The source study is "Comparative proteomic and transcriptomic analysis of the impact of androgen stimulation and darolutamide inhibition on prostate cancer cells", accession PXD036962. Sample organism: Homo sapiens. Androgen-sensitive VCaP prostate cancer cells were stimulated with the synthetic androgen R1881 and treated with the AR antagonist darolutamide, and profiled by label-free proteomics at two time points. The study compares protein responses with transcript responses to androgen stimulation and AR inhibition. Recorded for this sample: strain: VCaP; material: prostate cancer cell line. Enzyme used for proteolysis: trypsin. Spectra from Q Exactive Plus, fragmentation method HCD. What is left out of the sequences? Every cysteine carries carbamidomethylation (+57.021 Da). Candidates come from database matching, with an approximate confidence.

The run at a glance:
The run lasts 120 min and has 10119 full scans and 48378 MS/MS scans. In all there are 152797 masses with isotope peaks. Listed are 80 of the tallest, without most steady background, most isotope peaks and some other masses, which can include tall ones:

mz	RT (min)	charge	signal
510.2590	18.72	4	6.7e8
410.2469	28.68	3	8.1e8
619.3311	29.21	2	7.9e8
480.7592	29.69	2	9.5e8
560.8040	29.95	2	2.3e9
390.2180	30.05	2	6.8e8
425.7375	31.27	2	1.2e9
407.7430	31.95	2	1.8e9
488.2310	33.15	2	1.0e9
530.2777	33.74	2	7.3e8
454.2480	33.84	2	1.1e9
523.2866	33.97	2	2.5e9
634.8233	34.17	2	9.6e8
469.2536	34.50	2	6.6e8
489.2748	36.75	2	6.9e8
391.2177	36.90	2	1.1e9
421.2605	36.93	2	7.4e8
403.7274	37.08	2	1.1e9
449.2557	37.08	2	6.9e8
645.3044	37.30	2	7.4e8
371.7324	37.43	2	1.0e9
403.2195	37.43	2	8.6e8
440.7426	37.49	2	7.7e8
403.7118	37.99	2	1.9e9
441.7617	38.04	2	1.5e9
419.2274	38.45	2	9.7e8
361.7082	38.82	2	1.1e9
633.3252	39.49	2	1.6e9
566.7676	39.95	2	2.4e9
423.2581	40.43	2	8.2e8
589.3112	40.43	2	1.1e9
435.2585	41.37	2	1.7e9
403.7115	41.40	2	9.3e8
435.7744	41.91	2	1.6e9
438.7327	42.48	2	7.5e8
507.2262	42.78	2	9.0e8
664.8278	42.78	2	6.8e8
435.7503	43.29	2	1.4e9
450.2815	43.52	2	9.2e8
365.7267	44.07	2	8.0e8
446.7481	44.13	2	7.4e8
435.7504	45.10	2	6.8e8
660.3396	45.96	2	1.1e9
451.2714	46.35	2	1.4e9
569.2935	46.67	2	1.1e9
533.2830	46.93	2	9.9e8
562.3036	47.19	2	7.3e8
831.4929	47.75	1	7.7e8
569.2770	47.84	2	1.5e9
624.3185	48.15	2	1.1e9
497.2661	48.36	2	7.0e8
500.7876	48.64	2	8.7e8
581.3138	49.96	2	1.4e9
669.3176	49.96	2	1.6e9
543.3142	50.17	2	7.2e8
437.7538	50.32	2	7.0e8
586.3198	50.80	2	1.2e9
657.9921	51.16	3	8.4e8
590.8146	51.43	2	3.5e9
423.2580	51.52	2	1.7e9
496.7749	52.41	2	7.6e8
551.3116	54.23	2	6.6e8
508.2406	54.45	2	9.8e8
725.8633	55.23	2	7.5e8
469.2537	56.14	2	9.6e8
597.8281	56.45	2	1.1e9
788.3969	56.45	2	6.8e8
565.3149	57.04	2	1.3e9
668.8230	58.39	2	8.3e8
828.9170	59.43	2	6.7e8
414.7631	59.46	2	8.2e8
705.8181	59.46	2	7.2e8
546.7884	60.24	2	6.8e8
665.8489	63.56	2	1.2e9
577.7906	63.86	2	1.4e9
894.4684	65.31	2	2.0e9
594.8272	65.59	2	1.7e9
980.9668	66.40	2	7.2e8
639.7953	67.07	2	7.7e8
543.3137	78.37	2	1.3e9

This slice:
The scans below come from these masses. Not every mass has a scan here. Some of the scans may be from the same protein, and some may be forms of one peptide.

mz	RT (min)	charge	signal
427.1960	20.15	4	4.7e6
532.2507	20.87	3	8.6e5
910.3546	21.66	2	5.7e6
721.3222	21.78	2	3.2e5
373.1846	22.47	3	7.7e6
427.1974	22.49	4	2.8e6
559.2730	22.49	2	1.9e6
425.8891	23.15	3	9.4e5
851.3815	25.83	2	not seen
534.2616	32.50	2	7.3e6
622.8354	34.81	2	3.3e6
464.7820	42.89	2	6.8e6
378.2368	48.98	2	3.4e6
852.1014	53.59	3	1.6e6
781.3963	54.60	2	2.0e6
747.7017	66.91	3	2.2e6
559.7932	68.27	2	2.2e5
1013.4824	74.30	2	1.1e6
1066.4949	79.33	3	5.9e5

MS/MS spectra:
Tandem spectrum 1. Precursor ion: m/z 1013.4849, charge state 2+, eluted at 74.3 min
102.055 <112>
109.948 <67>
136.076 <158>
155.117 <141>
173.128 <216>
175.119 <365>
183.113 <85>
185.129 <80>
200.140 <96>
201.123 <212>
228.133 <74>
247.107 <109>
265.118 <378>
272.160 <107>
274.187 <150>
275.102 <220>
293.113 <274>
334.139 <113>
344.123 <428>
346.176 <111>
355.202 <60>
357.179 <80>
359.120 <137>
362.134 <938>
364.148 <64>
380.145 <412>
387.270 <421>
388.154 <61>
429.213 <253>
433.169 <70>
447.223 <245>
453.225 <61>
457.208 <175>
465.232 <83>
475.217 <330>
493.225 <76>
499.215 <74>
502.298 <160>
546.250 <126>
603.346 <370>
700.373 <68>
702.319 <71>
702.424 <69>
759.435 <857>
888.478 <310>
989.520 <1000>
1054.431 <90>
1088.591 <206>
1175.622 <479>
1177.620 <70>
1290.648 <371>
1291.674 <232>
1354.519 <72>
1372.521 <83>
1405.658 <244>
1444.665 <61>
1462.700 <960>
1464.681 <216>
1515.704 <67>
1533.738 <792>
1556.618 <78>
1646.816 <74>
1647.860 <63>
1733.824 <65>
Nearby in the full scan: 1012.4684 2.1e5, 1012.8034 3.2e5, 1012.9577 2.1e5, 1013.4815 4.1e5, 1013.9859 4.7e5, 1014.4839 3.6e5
Proposed peptides:
1. EYSIAGDDSVTEGVTDLVR [near certain, 99%]
Fragment annotation: 989.52 (y9) | 1462.70 (y14) | 362.13 (b3-H2O) | 759.44 (y7) | 1533.74 (y15) | 1175.62 (y11) | 387.27 (y3) | 380.15 (b3) | 265.12 (a2) | 1290.65 (y12) | 603.35 (y5) | 175.12 (y1) | 475.22 (b4-H2O) | 888.48 (y8) | 293.11 (b2) | 275.10 (b2-H2O) | 173.13 (int. SI-CO) | 201.12 (int. SI) | 1088.59 (y10) | 502.30 (y4) | 136.08 (imm Y) | 274.19 (y2) | 359.12 (int. AGDD) | 546.25 (b5-H2O) | 102.06 (a1) | 272.16 (int. SIA) | 183.11 (int. SI-H2O) | 465.23 (a4) | 185.13 (int. IA) | 493.23 (b4) | 1646.82 (y16)

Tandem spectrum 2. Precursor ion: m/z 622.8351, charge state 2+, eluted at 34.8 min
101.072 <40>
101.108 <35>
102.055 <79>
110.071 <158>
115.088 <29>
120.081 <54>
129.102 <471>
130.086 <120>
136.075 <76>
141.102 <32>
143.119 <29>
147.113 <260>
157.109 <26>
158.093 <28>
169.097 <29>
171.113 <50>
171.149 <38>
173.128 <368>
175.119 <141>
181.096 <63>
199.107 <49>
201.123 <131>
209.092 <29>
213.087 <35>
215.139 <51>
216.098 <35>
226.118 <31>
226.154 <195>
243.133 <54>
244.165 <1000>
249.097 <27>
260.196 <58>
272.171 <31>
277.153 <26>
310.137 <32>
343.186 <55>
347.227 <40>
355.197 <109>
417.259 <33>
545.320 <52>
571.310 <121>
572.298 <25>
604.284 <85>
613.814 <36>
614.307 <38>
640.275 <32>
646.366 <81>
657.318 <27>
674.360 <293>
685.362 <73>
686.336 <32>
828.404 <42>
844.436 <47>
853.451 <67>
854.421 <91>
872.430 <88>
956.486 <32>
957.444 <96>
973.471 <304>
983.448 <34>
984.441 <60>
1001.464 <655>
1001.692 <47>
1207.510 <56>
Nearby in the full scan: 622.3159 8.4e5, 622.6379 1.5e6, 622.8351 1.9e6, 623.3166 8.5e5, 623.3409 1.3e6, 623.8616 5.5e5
Proposed peptides:
1. RIFQEPTEPK [near certain, 99%]
Fragment annotation: 244.17 (y2) | 129.10 (y1-H2O) | 674.36 (b5) | 147.11 (y1) | 226.15 (y2-H2O) | 571.31 (y5) | 130.09 (y1-NH3) | 355.20 (y3-H2O) | 646.37 (a5) | 102.06 (imm E) | 120.08 (imm F) | 545.32 (b4) | 828.40 (y7) | 101.11 (imm K) | 417.26 (b3) | 277.15 (y5-H2O^2+)

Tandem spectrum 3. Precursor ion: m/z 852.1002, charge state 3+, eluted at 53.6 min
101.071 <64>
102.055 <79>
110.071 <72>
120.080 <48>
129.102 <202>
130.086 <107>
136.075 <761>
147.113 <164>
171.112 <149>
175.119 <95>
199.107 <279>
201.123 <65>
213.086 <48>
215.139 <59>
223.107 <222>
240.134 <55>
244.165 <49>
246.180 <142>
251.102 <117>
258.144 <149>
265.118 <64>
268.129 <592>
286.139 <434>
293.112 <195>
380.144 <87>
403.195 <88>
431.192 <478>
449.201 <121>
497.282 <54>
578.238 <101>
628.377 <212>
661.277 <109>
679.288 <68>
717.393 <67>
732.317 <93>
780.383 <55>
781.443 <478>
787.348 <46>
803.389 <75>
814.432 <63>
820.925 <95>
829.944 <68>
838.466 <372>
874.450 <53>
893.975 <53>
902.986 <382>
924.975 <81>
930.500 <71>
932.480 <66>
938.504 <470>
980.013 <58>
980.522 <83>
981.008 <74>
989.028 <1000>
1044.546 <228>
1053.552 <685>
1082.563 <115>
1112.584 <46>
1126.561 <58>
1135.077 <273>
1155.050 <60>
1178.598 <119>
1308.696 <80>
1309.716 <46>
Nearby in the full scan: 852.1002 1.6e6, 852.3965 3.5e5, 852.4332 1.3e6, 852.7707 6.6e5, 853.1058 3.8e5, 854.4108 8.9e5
Proposed peptides:
1. (+27.99)-GLSYETAENPRPVGQLADRPEVK [very likely, 85%]
2. other [long shot, 15%]
Fragment annotation: 989.03 (y18^2+) | 136.08 (imm Y) | 1053.55 (y19^2+) | 268.13 (b3-H2O) | 781.44 (y14^2+) | 431.19 (b4-H2O) | 938.50 (y17^2+) | 286.14 (b3) | 902.99 (y16^2+) | 838.47 (y15^2+) | 199.11 (b2) | 1135.08 (y20^2+) | 1044.55 (y19-H2O^2+) | 223.11 (int. SY-CO) | 628.38 (y5) | 129.10 (y1-H2O) | 293.11 (int. YE) | 147.11 (y1) | 258.14 (a3) | 171.11 (a2) | 246.18 (y2) | 449.20 (b4) | 1178.60 (y21^2+) | 251.10 (int. SY) | 661.28 (b6-H2O) | 130.09 (y1-NH3) | 578.24 (b5) | 732.32 (b7-H2O) | 380.14 (int. SYE) | 980.52 (y18-NH3^2+) | 102.06 (imm E) | 829.94 (y15-NH3^2+) | 679.29 (b6) | 201.12 (int. LS) | 265.12 (int. YE-CO) | 101.07 (imm Q) | 814.43 (y7) | 1155.05 (b21^2+) | 980.01 (y18-H2O^2+) | 1126.56 (y20-NH3^2+) | 893.98 (y16-H2O^2+)

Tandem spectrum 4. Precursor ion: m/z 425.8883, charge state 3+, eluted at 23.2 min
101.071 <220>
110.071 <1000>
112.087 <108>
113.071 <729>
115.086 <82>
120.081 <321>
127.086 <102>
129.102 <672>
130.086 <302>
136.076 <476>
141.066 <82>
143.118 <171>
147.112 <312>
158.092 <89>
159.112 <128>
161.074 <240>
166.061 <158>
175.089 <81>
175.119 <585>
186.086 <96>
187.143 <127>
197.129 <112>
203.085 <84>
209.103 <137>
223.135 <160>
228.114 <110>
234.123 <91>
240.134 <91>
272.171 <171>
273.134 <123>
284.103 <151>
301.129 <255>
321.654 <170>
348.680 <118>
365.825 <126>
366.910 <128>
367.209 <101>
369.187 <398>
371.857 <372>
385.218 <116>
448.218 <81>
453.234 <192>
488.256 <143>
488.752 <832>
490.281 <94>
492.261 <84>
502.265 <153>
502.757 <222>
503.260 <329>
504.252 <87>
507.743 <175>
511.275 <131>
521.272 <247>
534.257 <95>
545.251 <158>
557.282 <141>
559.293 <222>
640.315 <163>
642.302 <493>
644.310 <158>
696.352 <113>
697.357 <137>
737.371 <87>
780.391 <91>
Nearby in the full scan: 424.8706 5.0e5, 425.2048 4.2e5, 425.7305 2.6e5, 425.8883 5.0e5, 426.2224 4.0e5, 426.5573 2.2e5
Proposed peptides:
1. KQYTIPCHTK [near certain, 99%]
Fragment annotation: 110.07 (imm H) | 129.10 (y1-H2O) | 642.30 (y5) | 136.08 (imm Y) | 369.19 (y6-H2O^2+) | 503.26 (b4-H2O) | 120.08 (b2-H2O^2+) | 147.11 (y1) | 130.09 (y1-NH3) | 521.27 (b4) | 101.07 (imm Q) | 321.65 (y5^2+) | 545.25 (y4) | 385.22 (y3) | 367.21 (y3-H2O) | 240.13 (b2-NH3) | 737.37 (y6-H2O)

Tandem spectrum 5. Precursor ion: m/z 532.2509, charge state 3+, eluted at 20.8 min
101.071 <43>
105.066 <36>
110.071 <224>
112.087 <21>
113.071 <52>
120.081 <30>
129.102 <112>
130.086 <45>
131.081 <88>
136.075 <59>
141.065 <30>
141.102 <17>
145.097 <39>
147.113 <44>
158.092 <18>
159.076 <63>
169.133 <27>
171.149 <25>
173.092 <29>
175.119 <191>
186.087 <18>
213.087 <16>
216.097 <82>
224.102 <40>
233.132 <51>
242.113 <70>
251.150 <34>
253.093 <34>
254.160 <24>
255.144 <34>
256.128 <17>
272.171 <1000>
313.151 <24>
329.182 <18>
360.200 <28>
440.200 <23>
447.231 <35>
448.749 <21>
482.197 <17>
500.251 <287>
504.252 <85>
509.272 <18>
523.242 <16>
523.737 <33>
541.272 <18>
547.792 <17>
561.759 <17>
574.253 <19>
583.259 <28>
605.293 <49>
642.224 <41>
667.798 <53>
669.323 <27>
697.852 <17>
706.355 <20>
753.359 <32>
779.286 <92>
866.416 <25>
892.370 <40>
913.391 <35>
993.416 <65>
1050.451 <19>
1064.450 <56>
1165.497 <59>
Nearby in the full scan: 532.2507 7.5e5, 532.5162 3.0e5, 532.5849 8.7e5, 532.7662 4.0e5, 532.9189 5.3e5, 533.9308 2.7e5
Proposed peptides:
1. GTTATLHCGATHDPR [near certain, 99%]
Fragment annotation: 272.17 (y2) | 110.07 (imm H) | 175.12 (y1) | 131.08 (a2) | 242.11 (b3-H2O) | 159.08 (b2) | 145.10 (int. TA-CO) | 913.39 (y8) | 251.15 (int. LH) | 253.09 (int. HD) | 255.14 (y2-NH3) | 753.36 (y7) | 141.07 (b2-H2O) | 173.09 (int. TA) | 254.16 (y2-H2O) | 112.09 (imm R-NH3) | 1050.45 (y9) | 158.09 (y1-NH3) | 213.09 (int. DP)

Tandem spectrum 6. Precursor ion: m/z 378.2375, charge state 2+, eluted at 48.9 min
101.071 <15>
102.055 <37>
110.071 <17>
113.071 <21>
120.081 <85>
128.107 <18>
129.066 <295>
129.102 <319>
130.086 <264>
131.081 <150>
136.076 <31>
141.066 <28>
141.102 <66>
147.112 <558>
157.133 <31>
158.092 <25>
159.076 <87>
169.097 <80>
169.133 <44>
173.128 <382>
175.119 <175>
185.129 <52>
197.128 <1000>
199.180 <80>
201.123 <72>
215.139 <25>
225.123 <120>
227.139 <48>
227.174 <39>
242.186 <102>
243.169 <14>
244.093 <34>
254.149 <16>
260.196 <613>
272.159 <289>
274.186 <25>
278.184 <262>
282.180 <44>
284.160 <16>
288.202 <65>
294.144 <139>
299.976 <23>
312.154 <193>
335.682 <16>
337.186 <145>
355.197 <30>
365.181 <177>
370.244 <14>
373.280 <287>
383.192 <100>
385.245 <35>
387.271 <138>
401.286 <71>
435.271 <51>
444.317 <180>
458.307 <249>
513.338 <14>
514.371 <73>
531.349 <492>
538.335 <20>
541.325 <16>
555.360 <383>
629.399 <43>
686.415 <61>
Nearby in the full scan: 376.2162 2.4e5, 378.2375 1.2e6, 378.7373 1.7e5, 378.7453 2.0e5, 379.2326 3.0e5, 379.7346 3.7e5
Proposed peptides:
1. E(-18.01)ISAILK [likely, 75%]
2. ELS(-18.01)AILK [long shot, 10%]
Fragment annotation (top candidate): 197.13 (a2) | 260.20 (y2) | 147.11 (y1) | 531.35 (y5) | 173.13 (int. IS-CO) | 129.10 (y1-H2O) | 272.16 (int. ISA) | 373.28 (y3) | 130.09 (y1-NH3) | 312.15 (b3) | 444.32 (y4) | 365.18 (b4-H2O) | 131.08 (int. SA-CO) | 294.14 (b3-H2O) | 225.12 (b2) | 242.19 (y2-H2O) | 383.19 (b4) | 159.08 (int. SA) | 199.18 (int. IL-CO) | 201.12 (int. IS) | 185.13 (int. AI) | 227.17 (int. IL) | 385.25 (int. ISAI) | 157.13 (int. AI-CO) | 355.20 (a4) | 141.07 (int. SA-H2O) | 254.15 (int. ISA-H2O) | 284.16 (a3) | 243.17 (y2-NH3) | 513.34 (y5-H2O)

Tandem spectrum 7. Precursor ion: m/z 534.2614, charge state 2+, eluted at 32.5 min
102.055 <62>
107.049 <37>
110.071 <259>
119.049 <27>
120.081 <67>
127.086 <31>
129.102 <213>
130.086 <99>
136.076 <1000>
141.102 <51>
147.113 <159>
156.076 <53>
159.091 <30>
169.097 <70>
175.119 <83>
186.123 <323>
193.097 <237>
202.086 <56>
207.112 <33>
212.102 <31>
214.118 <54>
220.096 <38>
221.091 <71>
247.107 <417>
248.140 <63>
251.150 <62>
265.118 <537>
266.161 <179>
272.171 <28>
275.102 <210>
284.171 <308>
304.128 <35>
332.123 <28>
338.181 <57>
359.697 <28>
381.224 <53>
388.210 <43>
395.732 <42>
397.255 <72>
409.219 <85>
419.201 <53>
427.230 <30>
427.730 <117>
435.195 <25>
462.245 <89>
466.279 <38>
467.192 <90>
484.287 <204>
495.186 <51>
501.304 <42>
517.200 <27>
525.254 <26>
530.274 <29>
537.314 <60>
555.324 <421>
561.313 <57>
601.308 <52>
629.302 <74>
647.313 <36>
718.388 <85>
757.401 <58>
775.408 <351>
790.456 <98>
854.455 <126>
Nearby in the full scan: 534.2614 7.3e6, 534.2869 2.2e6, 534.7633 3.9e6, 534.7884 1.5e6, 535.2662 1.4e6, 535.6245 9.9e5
Proposed peptides:
1. EYGYASLHK [near certain, 99%]
Fragment annotation: 136.08 (imm Y) | 265.12 (a2) | 555.32 (y5) | 775.41 (y7) | 284.17 (y2) | 110.07 (imm H) | 193.10 (int. YG-CO) | 129.10 (y1-H2O) | 275.10 (b2-H2O) | 484.29 (y4) | 266.16 (y2-H2O) | 147.11 (y1) | 130.09 (y1-NH3) | 718.39 (y6) | 409.22 (int. ASLH) | 397.26 (y3) | 221.09 (int. YG) | 102.06 (a1) | 251.15 (int. LH) | 537.31 (y5-H2O) | 757.40 (y7-H2O) | 338.18 (int. SLH) | 495.19 (b4-H2O) | 388.21 (y7^2+) | 466.28 (y4-H2O) | 332.12 (b3-H2O) | 359.70 (y6^2+) | 525.25 (parent-H2O^2+)

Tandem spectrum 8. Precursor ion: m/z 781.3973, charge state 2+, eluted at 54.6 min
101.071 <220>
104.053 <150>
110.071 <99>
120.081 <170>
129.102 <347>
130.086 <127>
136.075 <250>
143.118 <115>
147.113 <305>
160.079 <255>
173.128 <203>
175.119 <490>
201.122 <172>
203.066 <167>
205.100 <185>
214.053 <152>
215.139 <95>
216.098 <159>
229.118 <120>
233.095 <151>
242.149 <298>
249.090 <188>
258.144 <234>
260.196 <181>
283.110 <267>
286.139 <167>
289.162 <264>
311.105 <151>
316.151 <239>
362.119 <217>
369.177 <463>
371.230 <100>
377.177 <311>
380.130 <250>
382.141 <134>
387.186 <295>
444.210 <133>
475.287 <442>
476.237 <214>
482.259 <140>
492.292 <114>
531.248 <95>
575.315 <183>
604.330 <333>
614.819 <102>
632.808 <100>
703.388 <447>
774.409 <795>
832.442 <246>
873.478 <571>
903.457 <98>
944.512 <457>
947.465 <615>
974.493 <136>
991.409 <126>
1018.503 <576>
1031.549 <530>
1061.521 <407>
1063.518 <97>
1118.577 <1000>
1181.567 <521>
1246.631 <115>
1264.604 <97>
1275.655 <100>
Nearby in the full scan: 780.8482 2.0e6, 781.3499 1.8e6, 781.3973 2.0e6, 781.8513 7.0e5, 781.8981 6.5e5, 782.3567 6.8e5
Proposed peptides:
1. SDLQSSAVAQVVSDR [near certain, 99%]
Fragment annotation: 1118.58 (y11) | 774.41 (y7) | 873.48 (y8) | 1031.55 (y10) | 175.12 (y1) | 944.51 (y9) | 377.18 (y3) | 242.15 (int. AVA) | 316.15 (b3) | 258.14 (int. SAV) | 101.07 (imm Q) | 575.32 (y5) | 203.07 (b2) | 444.21 (b4) | 1246.63 (y12) | 614.82 (y12-H2O^2+) | 531.25 (b5)
Further peaks fit a co-eluting peptide: MTM(+15.99)YADEVESQLK (2+, m/z 780.85): 147.11 (y1) | 233.10 (b2) | 260.20 (y2) | 380.13 (b3) | 475.29 (y4) | 604.33 (y5) | 832.44 (y7) | 947.47 (y8) | 1018.50 (y9) | 1181.57 (y10)

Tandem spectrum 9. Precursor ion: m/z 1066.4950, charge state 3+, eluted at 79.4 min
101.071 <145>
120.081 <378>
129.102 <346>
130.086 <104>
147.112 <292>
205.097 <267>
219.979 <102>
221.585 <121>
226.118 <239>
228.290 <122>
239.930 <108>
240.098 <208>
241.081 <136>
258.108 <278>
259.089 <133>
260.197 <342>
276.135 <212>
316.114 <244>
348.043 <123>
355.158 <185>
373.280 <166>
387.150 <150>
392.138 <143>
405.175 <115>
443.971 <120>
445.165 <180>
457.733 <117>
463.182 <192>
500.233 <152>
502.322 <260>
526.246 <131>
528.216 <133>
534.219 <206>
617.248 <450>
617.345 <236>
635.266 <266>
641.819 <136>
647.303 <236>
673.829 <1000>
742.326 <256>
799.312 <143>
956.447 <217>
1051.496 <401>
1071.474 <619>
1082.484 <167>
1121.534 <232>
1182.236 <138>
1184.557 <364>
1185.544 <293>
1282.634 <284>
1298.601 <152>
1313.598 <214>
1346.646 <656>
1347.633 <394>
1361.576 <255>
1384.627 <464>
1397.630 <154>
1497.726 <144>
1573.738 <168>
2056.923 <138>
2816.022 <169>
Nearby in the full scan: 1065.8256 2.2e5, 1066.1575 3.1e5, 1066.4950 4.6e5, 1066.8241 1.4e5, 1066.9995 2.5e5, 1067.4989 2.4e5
Proposed peptides:
1. FGAEELFKEPEGEEQEPQEM(+15.99)DIDEILK at M+2 [near certain, 98%]
Fragment annotation: 673.83 (y11^2+) | 1346.65 (y11) | 1051.50 (b9) | 120.08 (imm F) | 129.10 (y1-H2O) | 260.20 (y2) | 147.11 (y1) | 258.11 (int. GAE) | 205.10 (b2) | 502.32 (y4) | 316.11 (int. EGE) | 647.30 (b6) | 617.35 (y5) | 1121.53 (y9) | 276.14 (b3) | 240.10 (int. GAE-H2O) | 534.22 (b5) | 355.16 (int. QEP) | 373.28 (y3) | 387.15 (int. EEQ) | 101.07 (imm Q) | 2056.92 (b18-H2O) | 405.18 (b4) | 130.09 (y1-NH3)

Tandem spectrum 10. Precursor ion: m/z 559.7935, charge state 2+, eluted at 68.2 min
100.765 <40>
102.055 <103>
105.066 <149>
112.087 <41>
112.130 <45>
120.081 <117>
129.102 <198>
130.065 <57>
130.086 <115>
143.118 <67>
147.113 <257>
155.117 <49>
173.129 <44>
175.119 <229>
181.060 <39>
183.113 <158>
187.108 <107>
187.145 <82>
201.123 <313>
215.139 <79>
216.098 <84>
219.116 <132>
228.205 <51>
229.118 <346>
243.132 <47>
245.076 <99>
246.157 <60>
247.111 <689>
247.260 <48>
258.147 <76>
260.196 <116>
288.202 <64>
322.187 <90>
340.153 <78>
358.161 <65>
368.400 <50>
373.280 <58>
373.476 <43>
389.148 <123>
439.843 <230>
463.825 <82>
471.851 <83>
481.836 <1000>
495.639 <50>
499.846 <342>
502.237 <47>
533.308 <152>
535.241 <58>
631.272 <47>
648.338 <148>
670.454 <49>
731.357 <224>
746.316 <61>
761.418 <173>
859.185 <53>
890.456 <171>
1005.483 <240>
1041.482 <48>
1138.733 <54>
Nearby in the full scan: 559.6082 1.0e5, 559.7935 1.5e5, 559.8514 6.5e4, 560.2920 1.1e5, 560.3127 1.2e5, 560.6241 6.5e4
Proposed peptides:
1. LDELDCLIK [near certain, 99%]
Fragment annotation: 229.12 (b2) | 201.12 (a2) | 147.11 (y1) | 1005.48 (y8) | 129.10 (y1-H2O) | 761.42 (y6) | 890.46 (y7) | 533.31 (y4) | 648.34 (y5) | 389.15 (int. LDC) | 260.20 (y2) | 130.09 (y1-NH3) | 102.06 (imm E) | 340.15 (b3-H2O) | 358.16 (b3) | 373.28 (y3)

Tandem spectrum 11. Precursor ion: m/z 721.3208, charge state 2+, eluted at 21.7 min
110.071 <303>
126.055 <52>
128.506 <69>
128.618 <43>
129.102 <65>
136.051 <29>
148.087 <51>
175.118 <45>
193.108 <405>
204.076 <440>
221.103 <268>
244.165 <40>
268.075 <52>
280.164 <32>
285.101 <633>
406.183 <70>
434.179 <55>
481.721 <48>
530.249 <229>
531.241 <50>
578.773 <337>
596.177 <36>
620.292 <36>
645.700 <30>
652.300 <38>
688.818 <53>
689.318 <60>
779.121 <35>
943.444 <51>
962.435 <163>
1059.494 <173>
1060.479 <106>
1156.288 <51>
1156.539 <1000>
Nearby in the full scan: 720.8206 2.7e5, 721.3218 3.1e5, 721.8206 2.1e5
Proposed peptides:
1. HM(+15.99)PPPNMTTNER at M+1 [near certain, 99%]
Fragment annotation: 1156.54 (y10) | 285.10 (b2) | 578.77 (y10^2+) | 110.07 (imm H) | 221.10 (b2-CH4SO) | 530.25 (y9^2+) | 1059.49 (y9) | 962.44 (y8) | 689.32 (parent-CH4SO^2+ iso1) | 688.82 (parent-CH4SO^2+) | 481.72 (y8^2+) | 175.12 (y1) | 620.29 (y5)

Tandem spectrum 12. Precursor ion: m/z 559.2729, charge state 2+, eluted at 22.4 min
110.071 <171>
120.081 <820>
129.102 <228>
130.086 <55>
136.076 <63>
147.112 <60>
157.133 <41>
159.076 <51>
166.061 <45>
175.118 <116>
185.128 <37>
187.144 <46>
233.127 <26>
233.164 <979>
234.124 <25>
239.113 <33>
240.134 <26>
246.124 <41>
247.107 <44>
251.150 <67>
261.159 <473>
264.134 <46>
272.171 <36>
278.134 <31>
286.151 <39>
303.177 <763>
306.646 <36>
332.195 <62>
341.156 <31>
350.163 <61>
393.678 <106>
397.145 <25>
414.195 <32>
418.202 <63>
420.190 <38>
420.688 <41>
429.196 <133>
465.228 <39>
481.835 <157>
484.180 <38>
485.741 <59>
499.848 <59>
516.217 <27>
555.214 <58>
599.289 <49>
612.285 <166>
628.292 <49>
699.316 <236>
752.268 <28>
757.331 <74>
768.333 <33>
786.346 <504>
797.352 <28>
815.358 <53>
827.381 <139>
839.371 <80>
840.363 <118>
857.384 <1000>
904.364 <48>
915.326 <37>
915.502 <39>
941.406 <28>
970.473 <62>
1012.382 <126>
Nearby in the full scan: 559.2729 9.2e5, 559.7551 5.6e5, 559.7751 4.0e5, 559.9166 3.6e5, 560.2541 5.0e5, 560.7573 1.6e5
Proposed peptides:
1. FLASSGHDQR [near certain, 99%]
Fragment annotation: 857.38 (y8) | 233.16 (a2) | 120.08 (imm F) | 303.18 (y2) | 786.35 (y7) | 261.16 (b2) | 699.32 (y6) | 110.07 (imm H) | 612.29 (y5) | 429.20 (y8^2+) | 840.36 (y8-NH3) | 175.12 (y1) | 393.68 (y7^2+) | 839.37 (y8-H2O) | 418.20 (y3) | 970.47 (y9) | 332.20 (b3) | 350.16 (y6^2+) | 485.74 (y9^2+) | 159.08 (int. AS) | 157.13 (int. LA-CO) | 420.69 (y8-H2O^2+ iso1) | 286.15 (y2-NH3) | 420.19 (y8-H2O^2+) | 185.13 (int. LA) | 306.65 (y5^2+) | 768.33 (y7-H2O) | 341.16 (y6-H2O^2+) | 797.35 (b8-H2O) | 397.15 (int. SGHD)

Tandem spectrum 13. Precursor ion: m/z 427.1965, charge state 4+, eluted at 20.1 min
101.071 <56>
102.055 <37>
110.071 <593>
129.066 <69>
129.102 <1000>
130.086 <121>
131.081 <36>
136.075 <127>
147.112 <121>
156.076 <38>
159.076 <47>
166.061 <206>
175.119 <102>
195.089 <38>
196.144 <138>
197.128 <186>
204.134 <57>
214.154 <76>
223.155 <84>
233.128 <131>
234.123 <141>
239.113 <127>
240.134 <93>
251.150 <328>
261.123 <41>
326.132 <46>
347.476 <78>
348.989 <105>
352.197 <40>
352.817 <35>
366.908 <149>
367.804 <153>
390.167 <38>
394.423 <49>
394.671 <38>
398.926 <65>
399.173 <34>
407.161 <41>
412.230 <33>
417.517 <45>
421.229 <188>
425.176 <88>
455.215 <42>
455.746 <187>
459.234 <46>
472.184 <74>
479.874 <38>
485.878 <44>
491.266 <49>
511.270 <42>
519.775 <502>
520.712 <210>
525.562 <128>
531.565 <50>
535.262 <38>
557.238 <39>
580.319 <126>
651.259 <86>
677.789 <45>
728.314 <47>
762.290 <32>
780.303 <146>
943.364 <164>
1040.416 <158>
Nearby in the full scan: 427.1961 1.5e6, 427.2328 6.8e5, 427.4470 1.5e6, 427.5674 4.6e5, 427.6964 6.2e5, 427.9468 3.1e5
Proposed peptides:
1. IHTGEKPYGCAQCGK [likely, 80%]
2. other [long shot, 20%]
Fragment annotation: 129.10 (y1-H2O) | 110.07 (imm H) | 251.15 (b2) | 520.71 (y9^2+) | 943.36 (y8) | 1040.42 (y9) | 780.30 (y7) | 136.08 (imm Y) | 130.09 (y1-NH3) | 147.11 (y1) | 425.18 (int. HTGE) | 223.16 (a2) | 472.18 (y8^2+) | 398.93 (y14^4+) | 204.13 (y2) | 101.07 (imm Q) | 531.57 (y14^3+) | 728.31 (y13^2+) | 677.79 (y12^2+) | 485.88 (y13^3+) | 455.22 (b8-NH3^2+) | 352.20 (b3) | 102.06 (imm E)

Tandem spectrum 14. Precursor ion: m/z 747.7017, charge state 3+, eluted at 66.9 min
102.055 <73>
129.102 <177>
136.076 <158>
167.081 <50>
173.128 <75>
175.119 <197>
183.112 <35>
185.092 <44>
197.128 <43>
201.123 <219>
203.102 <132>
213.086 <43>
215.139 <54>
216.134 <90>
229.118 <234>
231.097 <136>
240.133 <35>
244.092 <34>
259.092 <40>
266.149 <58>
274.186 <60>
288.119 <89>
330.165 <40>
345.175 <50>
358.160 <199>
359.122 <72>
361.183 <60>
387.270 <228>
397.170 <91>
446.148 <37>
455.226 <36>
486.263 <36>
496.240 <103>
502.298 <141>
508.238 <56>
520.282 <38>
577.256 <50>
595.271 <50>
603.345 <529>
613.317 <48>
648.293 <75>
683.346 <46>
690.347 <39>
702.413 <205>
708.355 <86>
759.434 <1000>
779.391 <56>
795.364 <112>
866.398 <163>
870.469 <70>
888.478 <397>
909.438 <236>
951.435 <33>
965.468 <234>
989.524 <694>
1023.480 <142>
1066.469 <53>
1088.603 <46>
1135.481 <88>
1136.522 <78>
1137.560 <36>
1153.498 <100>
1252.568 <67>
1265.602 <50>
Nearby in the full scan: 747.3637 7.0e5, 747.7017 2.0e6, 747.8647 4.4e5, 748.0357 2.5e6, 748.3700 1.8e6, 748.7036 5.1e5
Against scan 1, the neutral mass is about 215.13 Da heavier. Recurring here: that scan's y1, y2, y3, y4, y5, y7, y8 and y9. Shifted by that mass: scan 1's b2 to 508.24 (b4 here), b3 to 595.27 (b5 here), b4 to 708.36 (b6 here).
Proposed peptides:
1. SKEYSIAGDDSVTEGVTDLVR [near certain, 99%]
Fragment annotation: 759.43 (y7) | 989.52 (y9) | 603.35 (y5) | 888.48 (y8) | 229.12 (int. DL) | 387.27 (y3) | 201.12 (int. SI) | 702.41 (y6) | 175.12 (y1) | 136.08 (imm Y) | 502.30 (y4) | 231.10 (int. TE) | 203.10 (int. TE-CO) | 1153.50 (b11) | 216.13 (b2) | 288.12 (int. TEG) | 1135.48 (b11-H2O) | 708.36 (b6) | 173.13 (int. SI-CO) | 102.06 (imm E) | 359.12 (int. AGDD) | 870.47 (y8-H2O) | 1252.57 (b12) | 274.19 (y2) | 779.39 (b7) | 508.24 (b4) | 1066.47 (b10) | 345.18 (b3) | 577.26 (b11^2+) | 595.27 (b5) | 213.09 (int. TE-H2O) | 330.17 (int. VTE) | 690.35 (b6-H2O) | 486.26 (y9-H2O^2+) | 183.11 (int. SI-H2O) | 244.09 (int. AGD) | 951.44 (b9)

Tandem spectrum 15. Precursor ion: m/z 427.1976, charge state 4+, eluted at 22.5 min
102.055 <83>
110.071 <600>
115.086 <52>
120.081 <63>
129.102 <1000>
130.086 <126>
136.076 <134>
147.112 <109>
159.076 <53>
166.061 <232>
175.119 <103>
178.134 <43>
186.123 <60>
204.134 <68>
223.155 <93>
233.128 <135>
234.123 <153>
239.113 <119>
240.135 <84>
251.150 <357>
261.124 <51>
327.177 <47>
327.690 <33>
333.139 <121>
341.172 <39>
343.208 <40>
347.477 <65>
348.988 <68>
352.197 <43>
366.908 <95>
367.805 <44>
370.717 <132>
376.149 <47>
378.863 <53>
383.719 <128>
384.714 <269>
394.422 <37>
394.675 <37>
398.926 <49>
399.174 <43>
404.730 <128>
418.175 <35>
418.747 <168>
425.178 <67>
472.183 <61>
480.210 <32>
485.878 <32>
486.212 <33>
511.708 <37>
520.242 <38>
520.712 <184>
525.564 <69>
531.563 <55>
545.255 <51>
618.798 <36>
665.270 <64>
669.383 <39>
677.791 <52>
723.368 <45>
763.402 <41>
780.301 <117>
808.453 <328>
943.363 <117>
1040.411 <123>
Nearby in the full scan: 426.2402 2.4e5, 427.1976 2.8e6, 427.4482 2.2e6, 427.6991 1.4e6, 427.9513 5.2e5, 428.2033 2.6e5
Proposed peptides:
1. IHTGEKPYGCAQCGK [very likely, 85%]
2. other [long shot, 15%]
Fragment annotation: 129.10 (y1-H2O) | 110.07 (imm H) | 251.15 (b2) | 520.71 (y9^2+) | 136.08 (imm Y) | 130.09 (y1-NH3) | 1040.41 (y9) | 943.36 (y8) | 780.30 (y7) | 147.11 (y1) | 223.16 (a2) | 102.06 (imm E) | 204.13 (y2) | 472.18 (y8^2+) | 186.12 (y2-H2O) | 531.56 (y14^3+) | 677.79 (y12^2+) | 398.93 (y14^4+) | 399.17 (y14^4+ iso1) | 352.20 (b3) | 763.40 (b7) | 520.24 (b5-H2O) | 486.21 (y13^3+ iso1) | 485.88 (y13^3+)

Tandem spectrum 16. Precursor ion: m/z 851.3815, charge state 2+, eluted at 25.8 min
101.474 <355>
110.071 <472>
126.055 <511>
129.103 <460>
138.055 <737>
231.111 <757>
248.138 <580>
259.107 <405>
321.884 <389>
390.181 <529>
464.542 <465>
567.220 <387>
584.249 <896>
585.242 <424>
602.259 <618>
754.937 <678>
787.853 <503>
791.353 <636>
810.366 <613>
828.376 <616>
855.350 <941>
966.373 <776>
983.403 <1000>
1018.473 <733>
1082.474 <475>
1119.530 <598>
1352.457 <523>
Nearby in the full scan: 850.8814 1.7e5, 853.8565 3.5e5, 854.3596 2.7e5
Proposed peptides:
1. QFNQTVQSSGNM(+15.99)TDK at M+1 [very likely, 90%]
Fragment annotation: 983.40 (y9) | 855.35 (y8) | 966.37 (y9-NH3) | 1018.47 (y10-CH4SO) | 791.35 (y8-CH4SO) | 602.26 (b5-NH3) | 1119.53 (y11-CH4SO) | 248.14 (a2) | 390.18 (b3) | 1082.47 (y10) | 129.10 (y1-H2O) | 259.11 (b2-NH3)

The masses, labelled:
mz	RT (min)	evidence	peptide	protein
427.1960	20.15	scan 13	IHTGEKPYGCAQCGK (uncertain)	-
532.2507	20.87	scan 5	GTTATLHCGATHDPR	SDK1
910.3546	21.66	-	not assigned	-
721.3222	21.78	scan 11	HM(+15.99)PPPNMTTNER at M+1	ERG
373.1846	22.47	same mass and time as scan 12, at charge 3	FLASSGHDQR	WDR55
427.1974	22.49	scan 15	IHTGEKPYGCAQCGK	-
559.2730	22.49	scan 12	FLASSGHDQR	WDR55
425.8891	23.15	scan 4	KQYTIPCHTK	CHD1
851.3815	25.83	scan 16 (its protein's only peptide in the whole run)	QFNQTVQSSGNM(+15.99)TDK at M+1	HNF1B (rests on one peptide)
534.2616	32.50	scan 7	EYGYASLHK	CHD1
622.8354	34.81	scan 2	RIFQEPTEPK	RRM2
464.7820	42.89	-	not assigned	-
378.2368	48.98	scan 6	E(-18.01)ISAILK (site uncertain)	CHD1 (or a close relative)
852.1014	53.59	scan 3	(+27.99)-GLSYETAENPRPVGQLADRPEVK	RTN1
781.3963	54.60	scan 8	SDLQSSAVAQVVSDR	SDK1
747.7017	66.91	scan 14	SKEYSIAGDDSVTEGVTDLVR	SGSM3
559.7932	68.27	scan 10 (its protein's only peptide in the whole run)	LDELDCLIK	PANK2 (rests on one peptide)
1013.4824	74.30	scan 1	EYSIAGDDSVTEGVTDLVR	SGSM3
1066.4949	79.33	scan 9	FGAEELFKEPEGEEQEPQEM(+15.99)DIDEILK at M+2	CHD1

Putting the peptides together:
- Scans 1 and 14: 2 peptides of Small G protein signaling modulator 3 (SGSM3, Q96HU1). These scans cover residues 541-561 of its 749 residues.
- Scans 4, 6, 7 and 9: 4 peptides of Chromodomain-helicase-DNA-binding protein 1 (CHD1, O14646). These scans cover residues 680-688, 964-997 and 1236-1245 of its 1710 residues. 1 of the peptides could also come from a close relative.
- Scans 5 and 8: 2 peptides of Protein sidekick-1 (SDK1, Q7Z5N4). These scans cover residues 588-602 and 1218-1232 of its 2213 residues.